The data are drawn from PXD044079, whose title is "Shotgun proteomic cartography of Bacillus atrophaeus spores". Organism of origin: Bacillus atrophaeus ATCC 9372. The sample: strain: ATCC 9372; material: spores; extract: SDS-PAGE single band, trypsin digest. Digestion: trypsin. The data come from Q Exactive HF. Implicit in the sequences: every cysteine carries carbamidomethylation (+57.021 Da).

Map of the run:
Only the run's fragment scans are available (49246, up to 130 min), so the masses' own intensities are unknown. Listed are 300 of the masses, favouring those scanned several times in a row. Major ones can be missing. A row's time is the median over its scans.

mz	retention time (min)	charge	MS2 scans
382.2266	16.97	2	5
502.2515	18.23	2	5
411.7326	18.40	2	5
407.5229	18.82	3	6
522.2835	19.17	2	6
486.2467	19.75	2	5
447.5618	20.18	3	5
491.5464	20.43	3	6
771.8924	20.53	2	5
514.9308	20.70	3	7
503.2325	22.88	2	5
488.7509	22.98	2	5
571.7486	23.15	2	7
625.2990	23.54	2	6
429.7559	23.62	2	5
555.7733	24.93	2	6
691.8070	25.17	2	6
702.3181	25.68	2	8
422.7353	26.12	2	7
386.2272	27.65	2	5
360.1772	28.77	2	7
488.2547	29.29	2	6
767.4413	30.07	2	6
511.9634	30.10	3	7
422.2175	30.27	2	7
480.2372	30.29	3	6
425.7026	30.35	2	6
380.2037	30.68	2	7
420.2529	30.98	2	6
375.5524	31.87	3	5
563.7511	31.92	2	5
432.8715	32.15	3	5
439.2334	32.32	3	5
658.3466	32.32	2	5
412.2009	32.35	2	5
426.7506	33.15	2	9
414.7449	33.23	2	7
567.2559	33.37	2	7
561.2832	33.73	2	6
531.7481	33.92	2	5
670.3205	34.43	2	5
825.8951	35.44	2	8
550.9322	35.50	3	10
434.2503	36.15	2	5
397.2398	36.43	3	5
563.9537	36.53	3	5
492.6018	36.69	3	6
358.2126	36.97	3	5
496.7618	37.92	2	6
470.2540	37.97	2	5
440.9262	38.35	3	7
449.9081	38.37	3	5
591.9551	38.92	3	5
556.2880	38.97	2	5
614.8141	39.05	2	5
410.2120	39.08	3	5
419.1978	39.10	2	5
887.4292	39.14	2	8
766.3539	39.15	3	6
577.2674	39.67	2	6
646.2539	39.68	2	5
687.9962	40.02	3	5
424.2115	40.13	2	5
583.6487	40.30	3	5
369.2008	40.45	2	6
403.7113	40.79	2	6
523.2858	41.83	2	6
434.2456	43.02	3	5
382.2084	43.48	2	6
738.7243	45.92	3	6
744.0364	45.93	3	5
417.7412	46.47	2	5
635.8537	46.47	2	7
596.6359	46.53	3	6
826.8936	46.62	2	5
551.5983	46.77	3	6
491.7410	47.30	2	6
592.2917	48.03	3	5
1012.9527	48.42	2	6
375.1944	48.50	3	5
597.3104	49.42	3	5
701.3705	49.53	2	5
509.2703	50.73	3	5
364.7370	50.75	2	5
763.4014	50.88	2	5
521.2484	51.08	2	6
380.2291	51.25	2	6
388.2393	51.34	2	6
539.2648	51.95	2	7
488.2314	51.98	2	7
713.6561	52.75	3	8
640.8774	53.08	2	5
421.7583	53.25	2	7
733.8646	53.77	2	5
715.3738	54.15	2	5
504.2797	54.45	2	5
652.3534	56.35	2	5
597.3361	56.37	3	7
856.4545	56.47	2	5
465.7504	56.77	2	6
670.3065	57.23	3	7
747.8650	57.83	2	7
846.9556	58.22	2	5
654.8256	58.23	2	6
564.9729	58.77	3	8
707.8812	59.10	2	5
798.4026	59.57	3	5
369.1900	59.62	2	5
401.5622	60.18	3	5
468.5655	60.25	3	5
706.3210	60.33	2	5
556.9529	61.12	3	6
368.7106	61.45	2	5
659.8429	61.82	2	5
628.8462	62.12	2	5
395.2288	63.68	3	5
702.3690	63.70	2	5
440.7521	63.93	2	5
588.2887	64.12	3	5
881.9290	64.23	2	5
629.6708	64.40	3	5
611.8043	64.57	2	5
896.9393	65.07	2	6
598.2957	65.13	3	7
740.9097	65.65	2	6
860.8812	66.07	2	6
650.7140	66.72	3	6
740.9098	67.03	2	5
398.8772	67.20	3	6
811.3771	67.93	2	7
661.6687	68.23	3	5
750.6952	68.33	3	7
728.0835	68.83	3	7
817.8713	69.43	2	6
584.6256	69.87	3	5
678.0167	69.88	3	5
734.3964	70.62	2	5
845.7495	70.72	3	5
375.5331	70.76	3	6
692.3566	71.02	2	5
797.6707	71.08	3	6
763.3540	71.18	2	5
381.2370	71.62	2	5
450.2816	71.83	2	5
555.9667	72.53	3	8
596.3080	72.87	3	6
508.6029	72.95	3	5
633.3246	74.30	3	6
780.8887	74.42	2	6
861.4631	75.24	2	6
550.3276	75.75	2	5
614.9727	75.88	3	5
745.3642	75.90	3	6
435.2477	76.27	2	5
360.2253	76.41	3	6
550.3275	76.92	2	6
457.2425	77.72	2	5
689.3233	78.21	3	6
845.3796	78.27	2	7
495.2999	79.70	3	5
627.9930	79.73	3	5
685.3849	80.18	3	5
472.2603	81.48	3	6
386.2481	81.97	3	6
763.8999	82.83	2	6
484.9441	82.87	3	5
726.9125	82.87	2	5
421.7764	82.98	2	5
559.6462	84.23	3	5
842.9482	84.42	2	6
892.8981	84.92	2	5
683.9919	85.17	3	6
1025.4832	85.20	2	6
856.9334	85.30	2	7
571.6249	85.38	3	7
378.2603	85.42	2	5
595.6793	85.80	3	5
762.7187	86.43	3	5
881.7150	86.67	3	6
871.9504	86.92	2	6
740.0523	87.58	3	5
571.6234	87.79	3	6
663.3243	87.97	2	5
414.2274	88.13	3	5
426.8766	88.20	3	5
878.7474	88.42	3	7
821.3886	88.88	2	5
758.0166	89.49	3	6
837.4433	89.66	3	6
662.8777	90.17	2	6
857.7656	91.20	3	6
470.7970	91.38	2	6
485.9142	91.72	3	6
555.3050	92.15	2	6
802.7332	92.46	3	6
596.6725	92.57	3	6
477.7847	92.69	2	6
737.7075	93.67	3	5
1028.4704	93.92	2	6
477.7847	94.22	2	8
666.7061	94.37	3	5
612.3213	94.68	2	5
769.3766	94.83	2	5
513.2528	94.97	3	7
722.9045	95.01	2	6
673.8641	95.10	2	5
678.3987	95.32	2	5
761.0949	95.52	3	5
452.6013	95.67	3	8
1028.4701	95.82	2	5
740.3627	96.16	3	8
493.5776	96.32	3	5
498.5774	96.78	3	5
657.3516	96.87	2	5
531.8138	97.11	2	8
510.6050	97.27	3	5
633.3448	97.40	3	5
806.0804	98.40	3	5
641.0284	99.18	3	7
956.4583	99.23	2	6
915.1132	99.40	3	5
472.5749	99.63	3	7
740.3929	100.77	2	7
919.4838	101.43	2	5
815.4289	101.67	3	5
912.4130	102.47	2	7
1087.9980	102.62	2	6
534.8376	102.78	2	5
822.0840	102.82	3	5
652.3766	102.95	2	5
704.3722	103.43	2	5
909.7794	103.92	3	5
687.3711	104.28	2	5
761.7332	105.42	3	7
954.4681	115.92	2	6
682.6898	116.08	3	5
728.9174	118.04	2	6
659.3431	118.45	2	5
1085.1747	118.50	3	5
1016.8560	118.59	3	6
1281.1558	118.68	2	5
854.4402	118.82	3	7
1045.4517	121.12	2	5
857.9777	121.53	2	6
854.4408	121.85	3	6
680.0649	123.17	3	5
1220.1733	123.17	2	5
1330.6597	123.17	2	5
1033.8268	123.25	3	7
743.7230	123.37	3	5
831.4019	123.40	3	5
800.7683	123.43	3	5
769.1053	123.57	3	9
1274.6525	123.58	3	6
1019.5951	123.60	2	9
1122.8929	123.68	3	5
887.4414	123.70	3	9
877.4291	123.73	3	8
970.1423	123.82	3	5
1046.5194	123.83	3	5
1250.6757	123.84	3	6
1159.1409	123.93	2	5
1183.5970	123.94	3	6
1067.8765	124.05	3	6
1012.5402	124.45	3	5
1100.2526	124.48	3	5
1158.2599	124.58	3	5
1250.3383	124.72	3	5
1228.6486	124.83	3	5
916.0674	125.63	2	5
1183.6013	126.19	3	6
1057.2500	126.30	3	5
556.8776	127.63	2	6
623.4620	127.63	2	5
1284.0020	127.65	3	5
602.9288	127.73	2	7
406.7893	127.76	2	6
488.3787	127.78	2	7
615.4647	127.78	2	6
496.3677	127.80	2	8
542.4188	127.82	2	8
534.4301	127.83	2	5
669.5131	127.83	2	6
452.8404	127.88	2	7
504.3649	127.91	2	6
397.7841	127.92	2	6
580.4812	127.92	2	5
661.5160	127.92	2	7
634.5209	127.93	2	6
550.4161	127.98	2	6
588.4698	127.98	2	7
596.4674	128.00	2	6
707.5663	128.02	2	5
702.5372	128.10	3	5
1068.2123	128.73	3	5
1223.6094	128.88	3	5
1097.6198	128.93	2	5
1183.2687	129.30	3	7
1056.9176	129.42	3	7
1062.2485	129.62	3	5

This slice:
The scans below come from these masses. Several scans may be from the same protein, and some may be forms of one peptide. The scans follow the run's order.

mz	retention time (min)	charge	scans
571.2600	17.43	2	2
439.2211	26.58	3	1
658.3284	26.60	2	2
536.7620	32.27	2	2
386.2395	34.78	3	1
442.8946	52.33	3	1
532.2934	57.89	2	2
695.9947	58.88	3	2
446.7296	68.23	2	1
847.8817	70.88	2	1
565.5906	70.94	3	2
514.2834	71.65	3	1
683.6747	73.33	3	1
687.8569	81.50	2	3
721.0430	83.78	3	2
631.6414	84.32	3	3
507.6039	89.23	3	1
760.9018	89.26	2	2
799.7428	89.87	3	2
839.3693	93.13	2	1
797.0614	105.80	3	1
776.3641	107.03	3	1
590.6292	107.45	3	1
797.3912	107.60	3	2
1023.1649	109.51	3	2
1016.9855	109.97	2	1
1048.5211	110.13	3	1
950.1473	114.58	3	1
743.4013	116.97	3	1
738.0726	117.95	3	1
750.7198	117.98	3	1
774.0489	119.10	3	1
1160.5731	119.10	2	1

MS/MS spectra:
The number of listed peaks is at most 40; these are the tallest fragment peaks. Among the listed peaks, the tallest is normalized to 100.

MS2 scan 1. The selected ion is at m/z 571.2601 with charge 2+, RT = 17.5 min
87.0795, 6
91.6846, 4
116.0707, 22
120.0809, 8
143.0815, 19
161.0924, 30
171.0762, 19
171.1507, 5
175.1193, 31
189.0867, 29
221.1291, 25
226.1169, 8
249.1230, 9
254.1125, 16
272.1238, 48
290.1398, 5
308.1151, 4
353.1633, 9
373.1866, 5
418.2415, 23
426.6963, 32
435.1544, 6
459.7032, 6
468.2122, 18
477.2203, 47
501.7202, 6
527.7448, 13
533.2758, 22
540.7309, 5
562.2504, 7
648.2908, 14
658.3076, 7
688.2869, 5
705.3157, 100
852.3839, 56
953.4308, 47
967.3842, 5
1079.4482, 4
Candidates:
- STTFGDDKDR (prob. 0.99)
Protein: Arginine--tRNA ligase (argS, A0ABN3ZG68)
Peak identities:
175.1193	y1
418.2415	y3
533.2758	y4
648.2908	y5
705.3157	y6
353.1633	y6++
953.4308	y8
477.2203	y8++
527.7448	y9++
189.0867	b2
290.1398	b3
852.3839	b8
426.6963	b8++
967.3842	b9
688.2869	y6-NH3
468.2122	y8-H2O++
171.0762	b2-H2O
272.1238	b3-H2O
161.0924	a2
562.2504	prec-H2O++
221.1291	int(TF-CO)
249.1230	int(TF)
435.1544	int(FGDD)
120.0809	imm(F)

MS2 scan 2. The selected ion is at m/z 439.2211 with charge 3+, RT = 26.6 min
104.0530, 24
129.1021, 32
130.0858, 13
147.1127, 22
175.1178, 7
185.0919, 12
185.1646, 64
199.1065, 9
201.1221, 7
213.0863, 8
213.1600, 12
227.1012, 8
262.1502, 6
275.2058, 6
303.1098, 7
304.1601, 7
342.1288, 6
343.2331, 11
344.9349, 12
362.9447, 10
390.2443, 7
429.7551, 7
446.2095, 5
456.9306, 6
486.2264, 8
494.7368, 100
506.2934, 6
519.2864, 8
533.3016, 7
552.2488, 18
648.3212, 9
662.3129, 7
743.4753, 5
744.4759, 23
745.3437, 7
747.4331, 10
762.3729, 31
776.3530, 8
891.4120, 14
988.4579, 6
Candidates:
- VIDPENEEKSR (prob. 0.99)
Protein: Arginine--tRNA ligase (argS, A0ABN3ZG68)
Peak identities:
175.1178	y1
262.1502	y2
390.2443	y3
519.2864	y4
648.3212	y5
762.3729	y6
891.4120	y7
446.2095	y7++
988.4579	y8
494.7368	y8++
552.2488	y9++
213.1600	b2
745.3437	y6-NH3
486.2264	y8-NH3++
185.1646	a2
185.0919	int(DP-CO)
199.1065	int(PE-CO)
213.0863	int(DP)
227.1012	int(PE)
342.1288	int(DPE)
Likely also present: KLQYPVK, charge 2, m/z 438.27; its peaks: y1 147.1127, y3 343.2331, y4 506.2934, b4 533.3016, y6 747.4331

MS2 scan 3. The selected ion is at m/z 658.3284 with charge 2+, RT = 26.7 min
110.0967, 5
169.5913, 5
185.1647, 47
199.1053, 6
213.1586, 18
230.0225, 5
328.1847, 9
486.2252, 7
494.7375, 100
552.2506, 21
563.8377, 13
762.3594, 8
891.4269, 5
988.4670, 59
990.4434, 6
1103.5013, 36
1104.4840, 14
The same neutral mass as scan 2, in a different charge state and at about the same time. Shared peaks include that scan's b2, y6, y7, y8, y8++ and y9++.
Candidates:
- VIDPENEEKSR (prob. 0.90)
Protein: Arginine--tRNA ligase (argS, A0ABN3ZG68)
Peak identities:
762.3594	y6
891.4269	y7
988.4670	y8
494.7375	y8++
1103.5013	y9
552.2506	y9++
213.1586	b2
328.1847	b3
486.2252	y8-NH3++
185.1647	a2

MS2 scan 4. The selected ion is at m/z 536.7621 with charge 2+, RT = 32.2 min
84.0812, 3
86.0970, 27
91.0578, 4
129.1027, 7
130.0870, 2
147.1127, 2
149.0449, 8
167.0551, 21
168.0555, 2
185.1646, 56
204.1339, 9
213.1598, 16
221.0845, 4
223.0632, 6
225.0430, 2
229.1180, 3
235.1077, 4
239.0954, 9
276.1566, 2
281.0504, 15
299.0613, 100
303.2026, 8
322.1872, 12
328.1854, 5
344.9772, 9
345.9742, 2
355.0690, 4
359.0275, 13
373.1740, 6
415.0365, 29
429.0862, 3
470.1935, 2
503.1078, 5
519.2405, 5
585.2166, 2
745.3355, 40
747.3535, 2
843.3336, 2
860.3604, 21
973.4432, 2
Relative to scan 2, the neutral mass is about 243.13 Da lighter. The peaks in common include scan 2's b2. Moved by the same mass, divided by the ion's charge: scan 2's y3 to 147.1127 (y1 here), y4 to 276.1566 (y2 here), y6 to 519.2405 (y4 here), y8 to 745.3355 (y6 here), y8++ to 373.1740 (y6++ here).
Candidates:
- VIDPENEEK (prob. 0.99)
Protein: Arginine--tRNA ligase (argS, A0ABN3ZG68)
Peak identities:
147.1127	y1
276.1566	y2
519.2405	y4
745.3355	y6
373.1740	y6++
860.3604	y7
973.4432	y8
213.1598	b2
328.1854	b3
129.1027	y1-H2O
130.0870	y1-NH3
843.3336	y7-NH3
185.1646	a2
84.0812	imm(K-NH3)
86.0970	imm(L/I)

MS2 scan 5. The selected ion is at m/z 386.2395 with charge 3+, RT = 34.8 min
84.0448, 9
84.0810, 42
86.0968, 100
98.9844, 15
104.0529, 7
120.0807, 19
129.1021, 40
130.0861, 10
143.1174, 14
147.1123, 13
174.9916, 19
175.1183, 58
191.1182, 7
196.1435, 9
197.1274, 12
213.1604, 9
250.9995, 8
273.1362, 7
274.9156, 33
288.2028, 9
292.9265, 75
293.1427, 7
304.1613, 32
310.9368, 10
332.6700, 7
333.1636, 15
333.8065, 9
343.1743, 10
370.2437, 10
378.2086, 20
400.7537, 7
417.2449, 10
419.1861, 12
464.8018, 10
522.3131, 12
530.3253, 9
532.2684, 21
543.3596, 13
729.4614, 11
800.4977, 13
Candidates:
- IDKALEALRK (prob. 0.99)
Protein: Arginine--tRNA ligase (argS, A0ABN3ZG68)
Peak identities:
147.1123	y1
729.4614	y6
800.4977	y7
400.7537	y7++
464.8018	y8++
522.3131	y9++
129.1021	y1-H2O
130.0861	y1-NH3
84.0448	imm(E-H2O)
84.0810	imm(K-NH3)
86.0968	imm(L/I)

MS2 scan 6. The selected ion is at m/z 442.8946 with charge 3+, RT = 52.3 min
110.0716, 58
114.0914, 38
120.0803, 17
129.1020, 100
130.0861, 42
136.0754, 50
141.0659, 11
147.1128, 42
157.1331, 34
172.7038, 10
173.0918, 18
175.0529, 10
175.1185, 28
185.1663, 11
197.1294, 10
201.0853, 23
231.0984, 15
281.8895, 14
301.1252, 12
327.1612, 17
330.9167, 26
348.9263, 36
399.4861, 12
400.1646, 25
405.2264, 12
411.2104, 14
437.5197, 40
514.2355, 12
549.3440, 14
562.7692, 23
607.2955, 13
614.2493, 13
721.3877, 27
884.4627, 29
Candidates:
- LAEEYGDRFVK (prob. 0.99)
Protein: Arginine--tRNA ligase (argS, A0ABN3ZG68)
Peak identities:
147.1128	y1
197.1294	y3++
549.3440	y4
721.3877	y6
884.4627	y7
607.2955	y10++
129.1020	y1-H2O
130.0861	y1-NH3
562.7692	y9-H2O++
157.1331	a2
120.0803	imm(F)
136.0754	imm(Y)

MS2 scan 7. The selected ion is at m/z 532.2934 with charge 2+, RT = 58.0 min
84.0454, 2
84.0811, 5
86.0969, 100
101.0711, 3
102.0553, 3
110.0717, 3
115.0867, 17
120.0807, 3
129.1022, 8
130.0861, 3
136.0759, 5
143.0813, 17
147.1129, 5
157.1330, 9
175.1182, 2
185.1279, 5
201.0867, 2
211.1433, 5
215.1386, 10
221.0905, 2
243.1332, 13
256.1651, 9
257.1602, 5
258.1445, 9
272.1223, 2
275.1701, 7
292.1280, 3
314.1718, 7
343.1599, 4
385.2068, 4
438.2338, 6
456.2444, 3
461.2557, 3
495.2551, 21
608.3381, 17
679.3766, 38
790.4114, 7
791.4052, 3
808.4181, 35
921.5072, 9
Candidates:
- AAIEALGYQK (prob. 0.99)
Protein: Arginine--tRNA ligase (argS, A0ABN3ZG68)
Peak identities:
147.1129	y1
275.1701	y2
438.2338	y3
495.2551	y4
608.3381	y5
679.3766	y6
808.4181	y7
921.5072	y8
461.2557	y8++
143.0813	b2
256.1651	b3
385.2068	b4
456.2444	b5
129.1022	y1-H2O
130.0861	y1-NH3
257.1602	y2-H2O
258.1445	y2-NH3
790.4114	y7-H2O
115.0867	a2
157.1330	int(AI-CO)
185.1279	int(AI)
201.0867	int(EA)
215.1386	int(IE-CO)
221.0905	int(GY)
243.1332	int(IE)
292.1280	int(YQ)
314.1718	int(AIE)
84.0454	imm(E-H2O)
84.0811	imm(K-NH3)
86.0969	imm(L/I)
101.0711	imm(Q)
102.0553	imm(E)
136.0759	imm(Y)

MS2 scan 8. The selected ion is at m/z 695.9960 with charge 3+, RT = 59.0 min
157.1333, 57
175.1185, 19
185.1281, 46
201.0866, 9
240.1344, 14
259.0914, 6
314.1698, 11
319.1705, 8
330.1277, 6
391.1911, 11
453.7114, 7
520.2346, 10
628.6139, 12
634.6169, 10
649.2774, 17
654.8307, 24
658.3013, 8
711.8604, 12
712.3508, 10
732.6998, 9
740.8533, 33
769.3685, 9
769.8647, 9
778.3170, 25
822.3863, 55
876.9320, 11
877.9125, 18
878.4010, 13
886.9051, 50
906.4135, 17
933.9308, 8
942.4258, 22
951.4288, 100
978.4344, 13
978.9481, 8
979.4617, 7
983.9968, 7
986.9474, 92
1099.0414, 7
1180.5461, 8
Candidates:
- LAEEYGDRFVKEEESER (prob. 0.99)
Protein: Arginine--tRNA ligase (argS, A0ABN3ZG68)
Peak identities:
175.1185	y1
391.1911	y3
520.2346	y4
649.2774	y5
906.4135	y7
453.7114	y7++
740.8533	y12++
822.3863	y13++
886.9051	y14++
951.4288	y15++
634.6169	y15+++
986.9474	y16++
658.3013	y16+++
185.1281	b2
314.1698	b3
778.3170	b7
654.8307	b11++
942.4258	y15-H2O++
978.4344	y16-NH3++
157.1333	a2
201.0866	int(AE)
259.0914	int(EE)
330.1277	int(AEE)

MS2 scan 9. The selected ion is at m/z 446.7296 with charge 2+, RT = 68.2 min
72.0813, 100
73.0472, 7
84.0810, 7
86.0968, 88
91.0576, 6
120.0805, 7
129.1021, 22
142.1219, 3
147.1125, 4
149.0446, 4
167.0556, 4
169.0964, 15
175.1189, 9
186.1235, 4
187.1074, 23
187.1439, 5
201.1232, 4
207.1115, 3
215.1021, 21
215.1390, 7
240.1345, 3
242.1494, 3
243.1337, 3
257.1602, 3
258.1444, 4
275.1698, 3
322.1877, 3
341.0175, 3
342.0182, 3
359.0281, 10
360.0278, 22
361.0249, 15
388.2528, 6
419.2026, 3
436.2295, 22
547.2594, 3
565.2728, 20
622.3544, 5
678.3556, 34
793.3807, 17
Candidates:
- VDLENFR (prob. 0.99)
Protein: Arginine--tRNA ligase (argS, A0ABN3ZG68)
Peak identities:
175.1189	y1
322.1877	y2
436.2295	y3
565.2728	y4
678.3556	y5
793.3807	y6
215.1021	b2
419.2026	y3-NH3
547.2594	y4-H2O
187.1074	a2
215.1390	int(LE-CO)
243.1337	int(LE)
72.0813	imm(V)
86.0968	imm(L/I)
120.0805	imm(F)

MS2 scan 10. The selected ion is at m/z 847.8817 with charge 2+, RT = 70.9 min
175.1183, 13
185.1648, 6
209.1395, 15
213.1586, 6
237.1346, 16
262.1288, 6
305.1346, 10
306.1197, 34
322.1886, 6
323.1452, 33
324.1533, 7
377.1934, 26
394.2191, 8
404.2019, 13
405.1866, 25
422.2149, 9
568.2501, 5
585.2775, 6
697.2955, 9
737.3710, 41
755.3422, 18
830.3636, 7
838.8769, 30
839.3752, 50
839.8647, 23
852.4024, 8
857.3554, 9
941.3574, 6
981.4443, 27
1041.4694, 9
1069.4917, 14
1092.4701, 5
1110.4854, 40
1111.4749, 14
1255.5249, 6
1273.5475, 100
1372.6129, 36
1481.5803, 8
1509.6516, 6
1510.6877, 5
Candidates:
- QGHVYEEDGATWFR (prob. 0.99)
Protein: Arginine--tRNA ligase (argS, A0ABN3ZG68)
Peak identities:
175.1183	y1
322.1886	y2
737.3710	y6
852.4024	y7
981.4443	y8
1110.4854	y9
1273.5475	y10
1372.6129	y11
755.3422	y12++
323.1452	b3
422.2149	b4
585.2775	b5
1092.4701	y9-H2O
1255.5249	y10-H2O
305.1346	b3-H2O
306.1197	b3-NH3
404.2019	b4-H2O
405.1866	b4-NH3
568.2501	b5-NH3
697.2955	b6-NH3
941.3574	b8-NH3
394.2191	a4
838.8769	prec-H2O++
839.3752	prec-NH3++
209.1395	int(HV-CO)
237.1346	int(HV)

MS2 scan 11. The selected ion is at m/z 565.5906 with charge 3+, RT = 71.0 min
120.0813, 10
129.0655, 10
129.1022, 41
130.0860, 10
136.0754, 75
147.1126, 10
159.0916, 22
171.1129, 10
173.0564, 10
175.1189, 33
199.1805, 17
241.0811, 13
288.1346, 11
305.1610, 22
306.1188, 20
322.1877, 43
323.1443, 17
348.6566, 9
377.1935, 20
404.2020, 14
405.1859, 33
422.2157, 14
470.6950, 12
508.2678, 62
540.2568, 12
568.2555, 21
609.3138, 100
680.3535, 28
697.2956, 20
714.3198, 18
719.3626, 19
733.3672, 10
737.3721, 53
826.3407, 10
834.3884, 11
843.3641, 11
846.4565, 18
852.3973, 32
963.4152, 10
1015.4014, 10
Same neutral mass as scan 10, at another charge and at about the same time. Recurring here: that scan's b3, b4, y1, y2, y6 and y7.
Candidates:
- QGHVYEEDGATWFR (prob. 0.99)
Protein: Arginine--tRNA ligase (argS, A0ABN3ZG68)
Peak identities:
175.1189	y1
322.1877	y2
508.2678	y3
609.3138	y4
305.1610	y4++
680.3535	y5
737.3721	y6
852.3973	y7
323.1443	b3
422.2157	b4
714.3198	b6
843.3641	b7
1015.4014	b9
719.3626	y6-H2O
834.3884	y7-H2O
306.1188	b3-NH3
404.2020	b4-H2O
405.1859	b4-NH3
568.2555	b5-NH3
697.2956	b6-NH3
348.6566	b6-H2O++
826.3407	b7-NH3
470.6950	b8-H2O++
129.0655	int(GA)
173.0564	int(DG)
288.1346	int(TW)
120.0813	imm(F)
136.0754	imm(Y)
159.0916	imm(W)

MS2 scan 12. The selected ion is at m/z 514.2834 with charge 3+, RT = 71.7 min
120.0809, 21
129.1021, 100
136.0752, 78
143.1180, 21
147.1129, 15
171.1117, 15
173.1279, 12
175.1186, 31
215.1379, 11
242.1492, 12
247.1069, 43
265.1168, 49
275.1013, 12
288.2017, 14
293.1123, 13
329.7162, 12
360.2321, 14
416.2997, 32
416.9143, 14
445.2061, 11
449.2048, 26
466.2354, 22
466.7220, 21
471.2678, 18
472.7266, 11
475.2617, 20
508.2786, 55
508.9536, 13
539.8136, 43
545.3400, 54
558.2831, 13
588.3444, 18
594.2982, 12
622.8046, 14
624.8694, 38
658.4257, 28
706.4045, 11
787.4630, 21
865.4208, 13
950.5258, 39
Candidates:
- EYGLKYELEKLR (prob. 0.99)
Protein: Arginine--tRNA ligase (argS, A0ABN3ZG68)
Peak identities:
175.1186	y1
288.2017	y2
416.2997	y3
545.3400	y4
658.4257	y5
329.7162	y5++
787.4630	y6
950.5258	y7
539.8136	y8++
624.8694	y10++
416.9143	y10+++
706.4045	y11++
471.2678	y11+++
293.1123	b2
275.1013	b2-H2O
445.2061	b4-H2O
865.4208	b7-H2O
265.1168	a2
508.2786	prec-H2O+++
143.1180	int(GL-CO)
171.1117	int(GL)
136.0752	imm(Y)

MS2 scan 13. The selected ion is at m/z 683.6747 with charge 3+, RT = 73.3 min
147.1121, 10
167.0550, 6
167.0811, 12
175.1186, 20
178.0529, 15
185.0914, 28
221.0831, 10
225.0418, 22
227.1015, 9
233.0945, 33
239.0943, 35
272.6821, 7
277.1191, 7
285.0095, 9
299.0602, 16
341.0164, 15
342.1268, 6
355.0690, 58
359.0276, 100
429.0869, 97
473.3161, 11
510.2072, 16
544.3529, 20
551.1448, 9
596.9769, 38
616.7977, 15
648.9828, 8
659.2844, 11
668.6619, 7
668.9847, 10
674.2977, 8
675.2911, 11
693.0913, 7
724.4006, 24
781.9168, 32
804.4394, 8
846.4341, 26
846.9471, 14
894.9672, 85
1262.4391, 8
Candidates:
- EMPEDGYRGEDIIAIGKR (prob. 0.90)
Protein: Arginine--tRNA ligase (argS, A0ABN3ZG68)
Peak identities:
175.1186	y1
473.3161	y4
544.3529	y5
272.6821	y5++
724.4006	y13++
781.9168	y14++
846.4341	y15++
894.9672	y16++
596.9769	y16+++
1262.4391	b11-NH3
233.0945	a2
342.1268	int(PED)

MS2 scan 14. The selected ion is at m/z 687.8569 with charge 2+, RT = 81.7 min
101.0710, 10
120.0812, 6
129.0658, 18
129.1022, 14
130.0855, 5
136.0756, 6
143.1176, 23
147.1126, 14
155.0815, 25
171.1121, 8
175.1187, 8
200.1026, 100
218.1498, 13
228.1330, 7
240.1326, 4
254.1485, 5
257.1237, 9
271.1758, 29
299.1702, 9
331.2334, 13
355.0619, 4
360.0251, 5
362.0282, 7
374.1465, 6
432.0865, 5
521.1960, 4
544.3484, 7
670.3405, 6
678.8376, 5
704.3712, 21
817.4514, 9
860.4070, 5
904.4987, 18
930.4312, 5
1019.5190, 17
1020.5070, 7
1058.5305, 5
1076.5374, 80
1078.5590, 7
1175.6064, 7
Candidates:
- GAAVGDSLCNVLAK (prob. 0.99)
Protein: Arginine--tRNA ligase (argS, A0ABN3ZG68)
Peak identities:
147.1126	y1
218.1498	y2
331.2334	y3
544.3484	y5
704.3712	y6
817.4514	y7
904.4987	y8
1019.5190	y9
1076.5374	y10
1175.6064	y11
129.0658	b2
200.1026	b3
299.1702	b4
129.1022	y1-H2O
130.0855	y1-NH3
1058.5305	y10-H2O
101.0710	a2
271.1758	a4
143.1176	int(AV-CO)
171.1121	int(AV)
228.1330	int(AVG)
374.1465	int(CNV)

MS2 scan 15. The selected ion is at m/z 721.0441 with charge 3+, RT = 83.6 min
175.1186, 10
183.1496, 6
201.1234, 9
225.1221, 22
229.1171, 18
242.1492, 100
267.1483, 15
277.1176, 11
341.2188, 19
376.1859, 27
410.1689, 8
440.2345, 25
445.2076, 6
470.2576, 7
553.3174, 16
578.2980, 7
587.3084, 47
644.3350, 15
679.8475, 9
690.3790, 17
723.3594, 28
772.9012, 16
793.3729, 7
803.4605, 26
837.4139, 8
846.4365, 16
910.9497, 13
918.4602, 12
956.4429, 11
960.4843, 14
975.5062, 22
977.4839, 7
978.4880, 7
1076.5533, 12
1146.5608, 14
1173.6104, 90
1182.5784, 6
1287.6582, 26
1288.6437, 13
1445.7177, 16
Candidates:
- IQVEFVSANPTGDLHLGHAR (prob. 0.99)
Protein: Arginine--tRNA ligase (argS, A0ABN3ZG68)
Peak identities:
175.1186	y1
440.2345	y4
553.3174	y5
690.3790	y6
803.4605	y7
975.5062	y9
1076.5533	y10
1173.6104	y11
587.3084	y11++
1287.6582	y12
644.3350	y12++
679.8475	y13++
1445.7177	y14
723.3594	y14++
772.9012	y15++
846.4365	y16++
910.9497	y17++
960.4843	y18++
242.1492	b2
341.2188	b3
470.2576	b4
578.2980	y11-H2O++
837.4139	y16-H2O++
225.1221	b2-NH3
201.1234	int(VE-CO)
229.1171	int(VE)
277.1176	int(EF)
376.1859	int(VEF)

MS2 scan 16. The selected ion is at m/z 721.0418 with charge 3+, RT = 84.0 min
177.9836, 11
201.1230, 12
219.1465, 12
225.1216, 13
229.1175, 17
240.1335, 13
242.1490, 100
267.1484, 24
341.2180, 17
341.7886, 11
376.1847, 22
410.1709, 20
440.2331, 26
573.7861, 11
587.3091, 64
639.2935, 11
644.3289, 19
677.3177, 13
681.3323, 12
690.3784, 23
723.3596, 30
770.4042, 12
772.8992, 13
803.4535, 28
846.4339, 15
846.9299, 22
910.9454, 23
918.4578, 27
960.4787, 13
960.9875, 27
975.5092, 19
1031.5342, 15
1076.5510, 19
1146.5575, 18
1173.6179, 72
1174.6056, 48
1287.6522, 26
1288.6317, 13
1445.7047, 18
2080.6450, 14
Same precursor as scan 15 and at about the same time. Shared peaks include that scan's y12, y12++, y14, y14++, y15++, y16++, y17++ and y18++.
Candidates:
- IQVEFVSANPTGDLHLGHAR (prob. 0.99)
Protein: Arginine--tRNA ligase (argS, A0ABN3ZG68)
Peak identities:
440.2331	y4
690.3784	y6
803.4535	y7
975.5092	y9
1076.5510	y10
1173.6179	y11
587.3091	y11++
1287.6522	y12
644.3289	y12++
1445.7047	y14
723.3596	y14++
772.8992	y15++
846.4339	y16++
910.9454	y17++
960.4787	y18++
242.1490	b2
341.2180	b3
225.1216	b2-NH3
201.1230	int(VE-CO)
229.1175	int(VE)
376.1847	int(VEF)
846.9299	y16++ iso1
960.9875	y18++ iso1

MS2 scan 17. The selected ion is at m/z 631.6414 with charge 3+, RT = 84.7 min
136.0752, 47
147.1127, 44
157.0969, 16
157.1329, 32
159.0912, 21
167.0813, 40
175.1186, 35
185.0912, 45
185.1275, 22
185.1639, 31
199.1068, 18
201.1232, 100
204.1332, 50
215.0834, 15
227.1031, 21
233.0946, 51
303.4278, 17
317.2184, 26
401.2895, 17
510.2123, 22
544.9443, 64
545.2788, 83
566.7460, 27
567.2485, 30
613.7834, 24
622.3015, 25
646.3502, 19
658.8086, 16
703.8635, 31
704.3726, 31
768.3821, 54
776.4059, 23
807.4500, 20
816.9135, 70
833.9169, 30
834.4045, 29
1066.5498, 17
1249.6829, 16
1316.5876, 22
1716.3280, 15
Relative to scan 13, this peptide measures about 156.10 Da lighter. Moved by the same mass, divided by the ion's charge: that scan's y4 to 317.2184 (y3 here), y13++ to 646.3502 (y12++ here), y14++ to 703.8635 (y13++ here), y15++ to 768.3821 (y14++ here), y16++ to 816.9135 (y15++ here).
Candidates:
- EMPEDGYRGEDIIAIGK (prob. 0.90)
Protein: Arginine--tRNA ligase (argS, A0ABN3ZG68)
Peak identities:
147.1127	y1
204.1332	y2
317.2184	y3
646.3502	y12++
703.8635	y13++
768.3821	y14++
816.9135	y15++
544.9443	y15+++
233.0946	a2
136.0752	imm(Y)
545.2788	y15+++ iso1

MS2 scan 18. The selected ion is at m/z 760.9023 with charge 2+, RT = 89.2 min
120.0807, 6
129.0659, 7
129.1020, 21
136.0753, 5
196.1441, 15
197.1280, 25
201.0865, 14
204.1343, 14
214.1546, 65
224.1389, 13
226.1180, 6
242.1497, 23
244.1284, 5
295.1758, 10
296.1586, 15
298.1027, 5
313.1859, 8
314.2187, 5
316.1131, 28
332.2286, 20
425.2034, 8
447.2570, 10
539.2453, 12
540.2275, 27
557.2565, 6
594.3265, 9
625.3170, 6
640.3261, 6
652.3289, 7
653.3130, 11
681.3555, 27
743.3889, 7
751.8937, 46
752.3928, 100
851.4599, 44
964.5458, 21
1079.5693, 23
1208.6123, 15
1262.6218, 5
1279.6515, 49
Candidates:
- QIAEDIVASFDKGK (prob. 0.99)
Protein: Arginine--tRNA ligase (argS, A0ABN3ZG68)
Peak identities:
204.1343	y2
332.2286	y3
447.2570	y4
594.3265	y5
681.3555	y6
752.3928	y7
851.4599	y8
964.5458	y9
1079.5693	y10
1208.6123	y11
1279.6515	y12
640.3261	y12++
242.1497	b2
313.1859	b3
557.2565	b5
129.1020	y1-H2O
314.2187	y3-H2O
1262.6218	y12-NH3
224.1389	b2-H2O
295.1758	b3-H2O
296.1586	b3-NH3
425.2034	b4-NH3
539.2453	b5-H2O
540.2275	b5-NH3
652.3289	b6-H2O
653.3130	b6-NH3
214.1546	a2
751.8937	prec-H2O++
201.0865	int(AE)
244.1284	int(DK)
298.1027	int(AED-H2O)
316.1131	int(AED)
120.0807	imm(F)

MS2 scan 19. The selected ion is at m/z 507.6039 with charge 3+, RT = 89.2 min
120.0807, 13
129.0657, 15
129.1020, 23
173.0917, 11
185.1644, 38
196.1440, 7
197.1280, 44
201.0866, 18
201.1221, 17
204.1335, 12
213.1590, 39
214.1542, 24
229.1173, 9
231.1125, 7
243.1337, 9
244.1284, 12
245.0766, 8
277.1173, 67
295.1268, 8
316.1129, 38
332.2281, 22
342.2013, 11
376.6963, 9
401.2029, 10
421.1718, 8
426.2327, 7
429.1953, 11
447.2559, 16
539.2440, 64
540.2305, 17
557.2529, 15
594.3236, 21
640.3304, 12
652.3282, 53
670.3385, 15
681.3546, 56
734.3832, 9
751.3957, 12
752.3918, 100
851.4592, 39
Same neutral mass as scan 18, in a different charge state and at about the same time. Shared peaks include that scan's y2, y3, y4, y5, y6, y7, y8 and y12++.
Candidates:
- QIAEDIVASFDKGK (prob. 0.99)
Protein: Arginine--tRNA ligase (argS, A0ABN3ZG68)
Peak identities:
204.1335	y2
332.2281	y3
447.2559	y4
594.3236	y5
681.3546	y6
752.3918	y7
376.6963	y7++
851.4592	y8
426.2327	y8++
640.3304	y12++
557.2529	b5
670.3385	b6
129.1020	y1-H2O
734.3832	y7-H2O
539.2440	b5-H2O
540.2305	b5-NH3
652.3282	b6-H2O
751.3957	b7-H2O
214.1542	a2
173.0917	int(AE-CO)
185.1644	int(IV-CO)
201.0866	int(AE)
201.1221	int(DI-CO)
213.1590	int(IV)
229.1173	int(DI)
244.1284	int(DK)
245.0766	int(ED)
316.1129	int(AED)
421.1718	int(ASFD)
429.1953	int(IAED)
120.0807	imm(F)

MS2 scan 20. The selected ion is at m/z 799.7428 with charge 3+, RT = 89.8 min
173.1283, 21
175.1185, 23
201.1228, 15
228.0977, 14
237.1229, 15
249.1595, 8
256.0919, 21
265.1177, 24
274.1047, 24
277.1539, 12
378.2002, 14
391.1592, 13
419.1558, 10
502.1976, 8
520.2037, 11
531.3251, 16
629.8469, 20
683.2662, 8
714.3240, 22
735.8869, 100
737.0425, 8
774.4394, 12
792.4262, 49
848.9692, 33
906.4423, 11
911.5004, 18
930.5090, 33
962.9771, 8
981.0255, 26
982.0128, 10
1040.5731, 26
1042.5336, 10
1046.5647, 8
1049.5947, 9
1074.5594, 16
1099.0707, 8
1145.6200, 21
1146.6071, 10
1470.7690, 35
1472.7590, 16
Candidates:
- DGTYTYLLPDIAYHKDKLDR (prob. 0.99)
Protein: Arginine--tRNA ligase (argS, A0ABN3ZG68)
Peak identities:
175.1185	y1
531.3251	y4
774.4394	y6
911.5004	y7
1074.5594	y8
1145.6200	y9
629.8469	y10++
1470.7690	y12
735.8869	y12++
792.4262	y13++
848.9692	y14++
930.5090	y15++
981.0255	y16++
274.1047	b3
256.0919	b3-H2O
419.1558	b4-H2O
520.2037	b5-H2O
683.2662	b6-H2O
237.1229	int(TY-CO)
249.1595	int(YL-CO)
265.1177	int(TY)
277.1539	int(YL)
378.2002	int(TYL)

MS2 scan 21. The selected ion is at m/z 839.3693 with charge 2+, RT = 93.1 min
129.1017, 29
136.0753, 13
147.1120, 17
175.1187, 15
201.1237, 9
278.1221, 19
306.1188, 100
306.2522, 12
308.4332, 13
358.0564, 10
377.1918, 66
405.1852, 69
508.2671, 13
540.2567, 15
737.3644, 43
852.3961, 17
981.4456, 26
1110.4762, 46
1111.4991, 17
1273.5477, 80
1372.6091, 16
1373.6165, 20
Relative to scan 10, this peptide measures about 17.02 Da lighter. The peaks in common include scan 10's y1, y6, y7, y8, y9, y10 and y11. Moved by the same mass: that scan's b3 to 306.1188, b4 to 405.1852.
Candidates:
- (-17.03)-QGHVYEEDGATWFR (prob. 0.99)
Protein: Arginine--tRNA ligase (argS, A0ABN3ZG68)
Peak identities:
175.1187	y1
508.2671	y3
737.3644	y6
852.3961	y7
981.4456	y8
1110.4762	y9
1273.5477	y10
1372.6091	y11
306.1188	b3
405.1852	b4
278.1221	a3
377.1918	a4
136.0753	imm(Y)
1373.6165	y11 iso1

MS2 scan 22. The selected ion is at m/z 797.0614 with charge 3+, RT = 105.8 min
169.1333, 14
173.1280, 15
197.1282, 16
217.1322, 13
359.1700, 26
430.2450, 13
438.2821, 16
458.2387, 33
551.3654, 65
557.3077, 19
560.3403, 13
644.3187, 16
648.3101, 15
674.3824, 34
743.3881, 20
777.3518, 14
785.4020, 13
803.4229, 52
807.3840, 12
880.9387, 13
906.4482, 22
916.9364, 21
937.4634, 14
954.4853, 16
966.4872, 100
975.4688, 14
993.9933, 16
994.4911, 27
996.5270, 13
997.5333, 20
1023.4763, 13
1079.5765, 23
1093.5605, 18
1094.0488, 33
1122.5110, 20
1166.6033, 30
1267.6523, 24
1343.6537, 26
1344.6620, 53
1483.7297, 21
Candidates:
- VPFNVWYSETSLYENGKIDK (prob. 0.99)
Protein: Arginine--tRNA ligase (argS, A0ABN3ZG68)
Peak identities:
560.3403	y5
674.3824	y6
803.4229	y7
966.4872	y8
1079.5765	y9
1166.6033	y10
1267.6523	y11
1483.7297	y13
916.9364	y15++
197.1282	b2
458.2387	b4
557.3077	b5
743.3881	b6
906.4482	b7
975.4688	b8-H2O
169.1333	a2
430.2450	a4
359.1700	int(PFN)
644.3187	int(PFNVW)
807.3840	int(PFNVWY)

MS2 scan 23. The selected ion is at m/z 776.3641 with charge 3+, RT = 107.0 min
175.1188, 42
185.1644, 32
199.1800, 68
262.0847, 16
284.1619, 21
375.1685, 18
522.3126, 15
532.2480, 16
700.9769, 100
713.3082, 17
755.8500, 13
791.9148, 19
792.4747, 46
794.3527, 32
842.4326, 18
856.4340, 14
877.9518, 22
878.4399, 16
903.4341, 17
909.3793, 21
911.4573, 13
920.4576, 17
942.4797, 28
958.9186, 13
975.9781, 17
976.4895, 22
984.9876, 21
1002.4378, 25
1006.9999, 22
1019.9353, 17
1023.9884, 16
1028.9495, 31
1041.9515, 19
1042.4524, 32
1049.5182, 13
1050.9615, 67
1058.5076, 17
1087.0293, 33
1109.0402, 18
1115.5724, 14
Candidates:
- LIPSVLEAGEAYGETNIGNGER, carrying a calcium ion in place of two protons (+37.947 Da) at an undetermined site (prob. 0.40)
Protein: Arginine--tRNA ligase (argS, A0ABN3ZG68), if the peptide is right
Peak identities:
175.1188	y1
532.2480	y5
909.3793	y17++
958.9186	y18++
1002.4378	y19++
1050.9615	y20++
700.9769	y20+++
1041.9515	y20-H2O++
1042.4524	y20-NH3++
199.1800	a2
284.1619	int(PSV)

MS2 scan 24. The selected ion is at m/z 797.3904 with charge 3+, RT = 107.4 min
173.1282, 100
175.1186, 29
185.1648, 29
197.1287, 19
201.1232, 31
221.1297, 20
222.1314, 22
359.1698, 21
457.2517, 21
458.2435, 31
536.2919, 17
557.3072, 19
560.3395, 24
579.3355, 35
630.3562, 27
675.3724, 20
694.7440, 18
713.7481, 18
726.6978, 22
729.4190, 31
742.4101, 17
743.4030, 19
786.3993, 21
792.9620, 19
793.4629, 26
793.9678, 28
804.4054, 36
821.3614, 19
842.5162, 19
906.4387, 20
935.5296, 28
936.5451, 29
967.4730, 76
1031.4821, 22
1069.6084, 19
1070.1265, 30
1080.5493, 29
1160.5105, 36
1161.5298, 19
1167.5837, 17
Against scan 22, this peptide measures about 0.99 Da heavier. Recurring here: that scan's b2, b4, b5, b7 and y5. Shifted by that mass: scan 22's y6 to 675.3724, y7 to 804.4054, y8 to 967.4730, y9 to 1080.5493, y10 to 1167.5837.
Candidates:
- VPFNVWYSETSLYEN(+0.98)GKIDK (prob. 0.85)
Protein: Arginine--tRNA ligase (argS, A0ABN3ZG68)
Peak identities:
560.3395	y5
675.3724	y6
804.4054	y7
967.4730	y8
1080.5493	y9
1167.5837	y10
197.1287	b2
458.2435	b4
557.3072	b5
906.4387	b7
786.3993	y7-H2O
359.1698	int(PFN)

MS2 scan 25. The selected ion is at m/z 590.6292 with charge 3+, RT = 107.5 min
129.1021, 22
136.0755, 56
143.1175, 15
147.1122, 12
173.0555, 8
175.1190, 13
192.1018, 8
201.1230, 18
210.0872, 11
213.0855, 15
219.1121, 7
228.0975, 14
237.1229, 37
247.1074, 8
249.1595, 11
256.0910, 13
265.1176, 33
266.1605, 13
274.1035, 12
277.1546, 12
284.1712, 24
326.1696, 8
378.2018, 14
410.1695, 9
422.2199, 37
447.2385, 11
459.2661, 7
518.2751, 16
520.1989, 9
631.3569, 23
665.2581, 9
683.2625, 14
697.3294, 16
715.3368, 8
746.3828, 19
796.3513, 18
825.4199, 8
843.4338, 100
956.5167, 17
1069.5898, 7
Against scan 20, the neutral mass is about 627.34 Da lighter. Shared peaks include that scan's b3. Shifted by that mass, divided by the ion's charge: that scan's y9 to 518.2751 (y4 here), y12 to 843.4338 (y7 here), y12++ to 422.2199 (y7++ here).
Candidates:
- DGTYTYLLPDIAYHK (prob. 0.99)
Protein: Arginine--tRNA ligase (argS, A0ABN3ZG68)
Peak identities:
147.1122	y1
284.1712	y2
447.2385	y3
518.2751	y4
631.3569	y5
746.3828	y6
843.4338	y7
422.2199	y7++
956.5167	y8
1069.5898	y9
173.0555	b2
274.1035	b3
129.1021	y1-H2O
266.1605	y2-H2O
825.4199	y7-H2O
256.0910	b3-H2O
520.1989	b5-H2O
683.2625	b6-H2O
796.3513	b7-H2O
213.0855	int(PD)
237.1229	int(TY-CO)
247.1074	int(TY-H2O)
249.1595	int(YL-CO)
265.1176	int(TY)
277.1546	int(YL)
326.1696	int(LPD)
378.2018	int(TYL)
697.3294	int(PDIAYH)
136.0755	imm(Y)

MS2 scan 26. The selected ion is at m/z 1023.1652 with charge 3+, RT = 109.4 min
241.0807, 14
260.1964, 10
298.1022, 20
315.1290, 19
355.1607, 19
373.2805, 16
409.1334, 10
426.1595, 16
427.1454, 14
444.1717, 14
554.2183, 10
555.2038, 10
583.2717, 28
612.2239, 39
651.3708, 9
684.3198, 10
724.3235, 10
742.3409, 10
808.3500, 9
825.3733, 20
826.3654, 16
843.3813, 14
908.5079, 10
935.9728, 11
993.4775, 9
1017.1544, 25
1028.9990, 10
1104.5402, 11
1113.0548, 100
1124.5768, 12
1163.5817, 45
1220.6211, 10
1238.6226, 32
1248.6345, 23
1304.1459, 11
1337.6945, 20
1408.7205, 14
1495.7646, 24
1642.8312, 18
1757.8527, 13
Candidates:
- QGEEQGLTPAADLDFSAVNSEKEYDLLK (prob. 0.99)
Protein: Arginine--tRNA ligase (argS, A0ABN3ZG68)
Peak identities:
260.1964	y2
373.2805	y3
651.3708	y5
908.5079	y7
1124.5768	y9
1238.6226	y10
1337.6945	y11
1408.7205	y12
1495.7646	y13
1642.8312	y14
1757.8527	y15
935.9728	y16++
993.4775	y17++
1028.9990	y18++
1113.0548	y20++
1163.5817	y21++
1248.6345	y23++
315.1290	b3
444.1717	b4
742.3409	b7
843.3813	b8
1220.6211	y10-H2O
1104.5402	y20-NH3++
1304.1459	y24-NH3++
298.1022	b3-NH3
426.1595	b4-H2O
427.1454	b4-NH3
554.2183	b5-H2O
555.2038	b5-NH3
612.2239	b6-NH3
724.3235	b7-H2O
825.3733	b8-H2O
826.3654	b8-NH3
1017.1544	prec-H2O+++
355.1607	int(PAAD)
583.2717	int(PAADLD)

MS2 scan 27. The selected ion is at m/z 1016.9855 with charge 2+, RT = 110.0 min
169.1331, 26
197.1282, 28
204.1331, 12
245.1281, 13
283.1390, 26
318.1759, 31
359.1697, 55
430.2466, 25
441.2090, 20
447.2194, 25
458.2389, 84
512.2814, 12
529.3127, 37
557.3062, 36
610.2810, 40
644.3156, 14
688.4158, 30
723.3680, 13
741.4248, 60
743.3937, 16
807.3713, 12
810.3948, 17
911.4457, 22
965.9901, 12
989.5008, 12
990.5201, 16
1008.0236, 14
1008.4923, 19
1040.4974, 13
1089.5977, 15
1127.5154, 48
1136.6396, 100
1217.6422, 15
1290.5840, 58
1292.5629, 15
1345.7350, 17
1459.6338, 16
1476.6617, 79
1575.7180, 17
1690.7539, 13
Compared with scan 22, this peptide measures about 356.21 Da lighter. The peaks in common include scan 22's b2, b4, b5 and b6. Moved by the same mass: scan 22's y5 to 204.1331 (y2 here), y6 to 318.1759 (y3 here), y7 to 447.2194 (y4 here), y8 to 610.2810 (y5 here), y9 to 723.3680 (y6 here).
Candidates:
- VPFNVWYSETSLYENGK (prob. 0.99)
Protein: Arginine--tRNA ligase (argS, A0ABN3ZG68)
Peak identities:
204.1331	y2
318.1759	y3
447.2194	y4
610.2810	y5
723.3680	y6
810.3948	y7
911.4457	y8
1040.4974	y9
1127.5154	y10
1290.5840	y11
1476.6617	y12
1575.7180	y13
197.1282	b2
458.2389	b4
557.3062	b5
743.3937	b6
1459.6338	y12-NH3
441.2090	b4-NH3
169.1331	a2
430.2466	a4
529.3127	a5
245.1281	int(PF)
359.1697	int(PFN)
644.3156	int(PFNVW)

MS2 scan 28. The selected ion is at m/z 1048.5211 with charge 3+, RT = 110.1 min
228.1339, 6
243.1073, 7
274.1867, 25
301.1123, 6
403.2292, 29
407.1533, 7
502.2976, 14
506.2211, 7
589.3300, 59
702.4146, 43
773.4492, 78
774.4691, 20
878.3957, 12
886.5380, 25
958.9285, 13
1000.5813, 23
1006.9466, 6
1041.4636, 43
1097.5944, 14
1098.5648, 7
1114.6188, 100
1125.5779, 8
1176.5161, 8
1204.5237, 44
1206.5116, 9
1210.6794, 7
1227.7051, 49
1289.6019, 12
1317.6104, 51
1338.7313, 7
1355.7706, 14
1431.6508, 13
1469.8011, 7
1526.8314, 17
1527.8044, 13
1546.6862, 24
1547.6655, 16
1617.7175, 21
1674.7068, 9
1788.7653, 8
Candidates:
- AGYDVSREYYINDAGNQINNLALSVEVR (prob. 0.99)
Protein: Arginine--tRNA ligase (argS, A0ABN3ZG68)
Peak identities:
274.1867	y2
403.2292	y3
502.2976	y4
589.3300	y5
702.4146	y6
773.4492	y7
886.5380	y8
1000.5813	y9
1114.6188	y10
1227.7051	y11
1355.7706	y12
1469.8011	y13
1526.8314	y14
407.1533	b4
506.2211	b5
878.3957	b8
1041.4636	b9
1204.5237	b10
1317.6104	b11
1431.6508	b12
1546.6862	b13
1617.7175	b14
1788.7653	b16
958.9285	b17++
1097.5944	y10-NH3
1210.6794	y11-NH3
1338.7313	y12-NH3
1006.9466	b18-NH3++
228.1339	int(IN)
243.1073	int(NQ)
301.1123	int(NDA)

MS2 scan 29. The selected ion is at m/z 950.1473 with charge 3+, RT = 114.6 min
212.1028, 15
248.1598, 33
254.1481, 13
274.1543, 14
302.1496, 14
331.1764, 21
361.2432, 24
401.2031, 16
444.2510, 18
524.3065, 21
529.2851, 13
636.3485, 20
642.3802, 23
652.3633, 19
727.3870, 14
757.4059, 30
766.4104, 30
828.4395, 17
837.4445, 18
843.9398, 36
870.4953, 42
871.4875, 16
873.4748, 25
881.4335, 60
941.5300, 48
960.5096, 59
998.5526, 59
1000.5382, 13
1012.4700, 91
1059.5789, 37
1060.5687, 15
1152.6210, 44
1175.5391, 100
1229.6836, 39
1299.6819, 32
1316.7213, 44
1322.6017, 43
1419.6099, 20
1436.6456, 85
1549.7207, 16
Candidates:
- ASIEKLDIAGPGFINFYMDNQYLTK (prob. 0.99)
Protein: Arginine--tRNA ligase (argS, A0ABN3ZG68)
Peak identities:
248.1598	y2
361.2432	y3
524.3065	y4
652.3633	y5
766.4104	y6
881.4335	y7
1012.4700	y8
1175.5391	y9
1322.6017	y10
1436.6456	y11
1549.7207	y12
401.2031	b4
642.3802	b6
757.4059	b7
870.4953	b8
941.5300	b9
998.5526	b10
1152.6210	b12
1299.6819	b13
837.4445	b16++
1419.6099	y11-NH3
254.1481	b3-H2O
828.4395	b16-H2O++
212.1028	int(GPG)
302.1496	int(PGF)

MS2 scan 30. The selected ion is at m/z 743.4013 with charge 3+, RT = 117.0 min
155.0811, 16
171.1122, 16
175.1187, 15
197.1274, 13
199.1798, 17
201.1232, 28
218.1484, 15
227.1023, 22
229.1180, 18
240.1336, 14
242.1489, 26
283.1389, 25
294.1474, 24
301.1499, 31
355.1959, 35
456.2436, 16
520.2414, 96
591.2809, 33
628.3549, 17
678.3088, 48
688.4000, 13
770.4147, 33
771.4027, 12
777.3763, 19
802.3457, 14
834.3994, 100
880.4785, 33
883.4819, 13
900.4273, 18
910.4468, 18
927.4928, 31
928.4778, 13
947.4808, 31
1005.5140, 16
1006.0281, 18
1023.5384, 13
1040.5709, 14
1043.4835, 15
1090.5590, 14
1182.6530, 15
Candidates:
- ATQITLNNALQLIGVSAPEKM(+15.99) (prob. 0.99)
Protein: Arginine--tRNA ligase (argS, A0ABN3ZG68)
Peak identities:
294.1474	y2
520.2414	y4
591.2809	y5
678.3088	y6
777.3763	y7
834.3994	y8
947.4808	y9
301.1499	b3
927.4928	b9
1040.5709	b10
456.2436	y4-CH4SO
883.4819	y9-CH4SO
155.0811	b2-H2O
283.1389	b3-H2O
1023.5384	b10-NH3
171.1122	int(IG)
227.1023	int(PE)
242.1489	int(QI)
355.1959	int(PEK)

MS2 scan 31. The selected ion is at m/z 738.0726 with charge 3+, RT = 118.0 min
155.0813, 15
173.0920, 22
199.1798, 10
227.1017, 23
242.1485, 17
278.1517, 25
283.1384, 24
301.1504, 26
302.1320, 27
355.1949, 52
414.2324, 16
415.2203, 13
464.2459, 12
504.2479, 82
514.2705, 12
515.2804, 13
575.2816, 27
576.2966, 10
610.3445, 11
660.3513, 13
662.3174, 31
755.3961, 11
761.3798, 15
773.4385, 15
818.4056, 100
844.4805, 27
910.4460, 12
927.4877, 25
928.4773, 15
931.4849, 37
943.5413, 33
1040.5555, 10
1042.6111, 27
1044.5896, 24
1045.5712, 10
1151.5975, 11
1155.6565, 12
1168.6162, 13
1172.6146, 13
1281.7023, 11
Against scan 30, the neutral mass is about 15.99 Da lighter. Shared peaks include that scan's b3, b9 and b10. Shifted by that mass: scan 30's y4 to 504.2479, y5 to 575.2816, y6 to 662.3174, y7 to 761.3798, y8 to 818.4056.
Candidates:
- ATQITLNNALQLIGVSAPEKM (prob. 0.99)
Protein: Arginine--tRNA ligase (argS, A0ABN3ZG68)
Peak identities:
278.1517	y2
504.2479	y4
575.2816	y5
662.3174	y6
761.3798	y7
818.4056	y8
931.4849	y9
1044.5896	y10
1172.6146	y11
173.0920	b2
301.1504	b3
414.2324	b4
515.2804	b5
927.4877	b9
1040.5555	b10
1168.6162	b11
1281.7023	b12
514.2705	y10-NH3++
155.0813	b2-H2O
283.1384	b3-H2O
610.3445	b6-H2O
910.4460	b9-NH3
1151.5975	b11-NH3
227.1017	int(PE)
242.1485	int(QI)
355.1949	int(PEK)

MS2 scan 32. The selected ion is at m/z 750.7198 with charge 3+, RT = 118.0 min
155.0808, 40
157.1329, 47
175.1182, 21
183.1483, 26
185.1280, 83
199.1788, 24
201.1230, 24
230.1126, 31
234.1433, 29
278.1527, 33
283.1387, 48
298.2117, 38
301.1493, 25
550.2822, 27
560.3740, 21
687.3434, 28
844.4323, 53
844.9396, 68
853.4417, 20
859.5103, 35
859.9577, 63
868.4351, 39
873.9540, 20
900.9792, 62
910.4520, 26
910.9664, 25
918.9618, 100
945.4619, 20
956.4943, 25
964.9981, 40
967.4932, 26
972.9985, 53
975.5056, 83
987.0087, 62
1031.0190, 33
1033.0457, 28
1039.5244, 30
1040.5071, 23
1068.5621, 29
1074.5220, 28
Candidates: unknown

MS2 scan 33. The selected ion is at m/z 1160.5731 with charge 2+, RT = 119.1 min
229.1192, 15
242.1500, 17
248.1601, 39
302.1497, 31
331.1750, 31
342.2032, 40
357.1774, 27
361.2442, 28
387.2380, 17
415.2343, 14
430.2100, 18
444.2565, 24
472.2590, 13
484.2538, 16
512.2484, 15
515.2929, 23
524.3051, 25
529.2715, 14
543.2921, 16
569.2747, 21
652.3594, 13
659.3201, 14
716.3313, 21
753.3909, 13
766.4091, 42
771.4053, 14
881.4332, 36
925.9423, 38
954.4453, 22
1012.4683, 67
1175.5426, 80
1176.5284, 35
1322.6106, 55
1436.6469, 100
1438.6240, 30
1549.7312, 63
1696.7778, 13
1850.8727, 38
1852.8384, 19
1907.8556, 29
Relative to scan 29, this peptide measures about 528.29 Da lighter. Shared peaks include scan 29's y5, y6, y7, y8, y9, y10, y11 and y12. Moved by the same mass: scan 29's b7 to 229.1192 (b2 here), b8 to 342.2032 (b3 here), b13 to 771.4053 (b8 here).
Candidates:
- LDIAGPGFINFYMDNQYLTK (prob. 0.99)
Protein: Arginine--tRNA ligase (argS, A0ABN3ZG68)
Peak identities:
248.1601	y2
361.2442	y3
524.3051	y4
652.3594	y5
766.4091	y6
881.4332	y7
1012.4683	y8
1175.5426	y9
1322.6106	y10
1436.6469	y11
1549.7312	y12
1696.7778	y13
1850.8727	y15
925.9423	y15++
954.4453	y16++
229.1192	b2
342.2032	b3
771.4053	b8
753.3909	b8-H2O
242.1500	int(IAG)
302.1497	int(PGF)
357.1774	int(DIAG)
415.2343	int(PGFI)

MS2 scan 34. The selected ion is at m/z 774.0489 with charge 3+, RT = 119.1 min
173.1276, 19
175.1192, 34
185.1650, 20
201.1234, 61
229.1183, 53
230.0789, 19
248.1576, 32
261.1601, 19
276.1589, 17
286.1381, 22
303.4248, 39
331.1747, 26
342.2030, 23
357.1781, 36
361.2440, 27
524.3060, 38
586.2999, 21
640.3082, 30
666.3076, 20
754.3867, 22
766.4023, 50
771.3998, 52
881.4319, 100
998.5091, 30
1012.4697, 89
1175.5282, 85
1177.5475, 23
Same neutral mass as scan 33, at another charge and at about the same time. Recurring here: scan 33's b8, y2, y3, y4, y6, y7, y8 and y9.
Candidates:
- LDIAGPGFINFYMDNQYLTK (prob. 0.99)
Protein: Arginine--tRNA ligase (argS, A0ABN3ZG68)
Peak identities:
248.1576	y2
361.2440	y3
524.3060	y4
766.4023	y6
881.4319	y7
1012.4697	y8
1175.5282	y9
229.1183	b2
342.2030	b3
771.3998	b8
201.1234	a2
261.1601	int(FI)
357.1781	int(DIAG)

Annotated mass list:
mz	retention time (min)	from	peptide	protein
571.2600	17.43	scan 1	STTFGDDKDR	argS
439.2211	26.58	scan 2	VIDPENEEKSR	argS
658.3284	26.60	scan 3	VIDPENEEKSR	argS
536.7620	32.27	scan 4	VIDPENEEK	argS
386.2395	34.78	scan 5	IDKALEALRK	argS
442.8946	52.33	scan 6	LAEEYGDRFVK	argS
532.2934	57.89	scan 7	AAIEALGYQK	argS
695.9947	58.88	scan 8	LAEEYGDRFVKEEESER	argS
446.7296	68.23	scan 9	VDLENFR	argS
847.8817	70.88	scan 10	QGHVYEEDGATWFR	argS
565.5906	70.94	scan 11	QGHVYEEDGATWFR	argS
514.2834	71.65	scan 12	EYGLKYELEKLR	argS
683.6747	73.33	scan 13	EMPEDGYRGEDIIAIGKR	argS
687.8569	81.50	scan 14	GAAVGDSLCNVLAK	argS
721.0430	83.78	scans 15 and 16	IQVEFVSANPTGDLHLGHAR	argS
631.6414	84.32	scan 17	EMPEDGYRGEDIIAIGK	argS
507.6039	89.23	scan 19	QIAEDIVASFDKGK	argS
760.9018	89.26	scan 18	QIAEDIVASFDKGK	argS
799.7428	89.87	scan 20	DGTYTYLLPDIAYHKDKLDR	argS
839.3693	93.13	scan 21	(-17.03)-QGHVYEEDGATWFR	argS
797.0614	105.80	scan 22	VPFNVWYSETSLYENGKIDK	argS
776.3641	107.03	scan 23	LIPSVLEAGEAYGETNIGNGER and a calcium ion in place of two protons (+37.947 Da), position not fixed by the fragments (only a guess)	argS, if the peptide is right
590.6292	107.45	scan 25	DGTYTYLLPDIAYHK	argS
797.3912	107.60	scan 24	VPFNVWYSETSLYEN(+0.98)GKIDK	argS
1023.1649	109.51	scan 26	QGEEQGLTPAADLDFSAVNSEKEYDLLK	argS
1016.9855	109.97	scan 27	VPFNVWYSETSLYENGK	argS
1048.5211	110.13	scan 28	AGYDVSREYYINDAGNQINNLALSVEVR	argS
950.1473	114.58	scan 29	ASIEKLDIAGPGFINFYMDNQYLTK	argS
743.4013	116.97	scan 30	ATQITLNNALQLIGVSAPEKM(+15.99)	argS
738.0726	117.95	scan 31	ATQITLNNALQLIGVSAPEKM	argS
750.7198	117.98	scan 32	unassigned	-
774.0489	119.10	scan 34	LDIAGPGFINFYMDNQYLTK	argS
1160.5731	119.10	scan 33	LDIAGPGFINFYMDNQYLTK	argS

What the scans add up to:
- Scans 1, 2, 3, 4, 5, 6, 7, 8, 9, 10, 11, 12, 13, 14, 15, 16, 17, 18, 19, 20, 21, 22, 24, 25, 26, 27, 28, 29, 30, 31, 33 and 34: 24 peptides of Arginine--tRNA ligase (argS, A0ABN3ZG68). These scans cover residues 64-102, 125-186, 196-230, 236-305, 311-330, 352-361, 450-477, 518-528 and 536-556 of its 556 residues. Scan 23 may belong here too.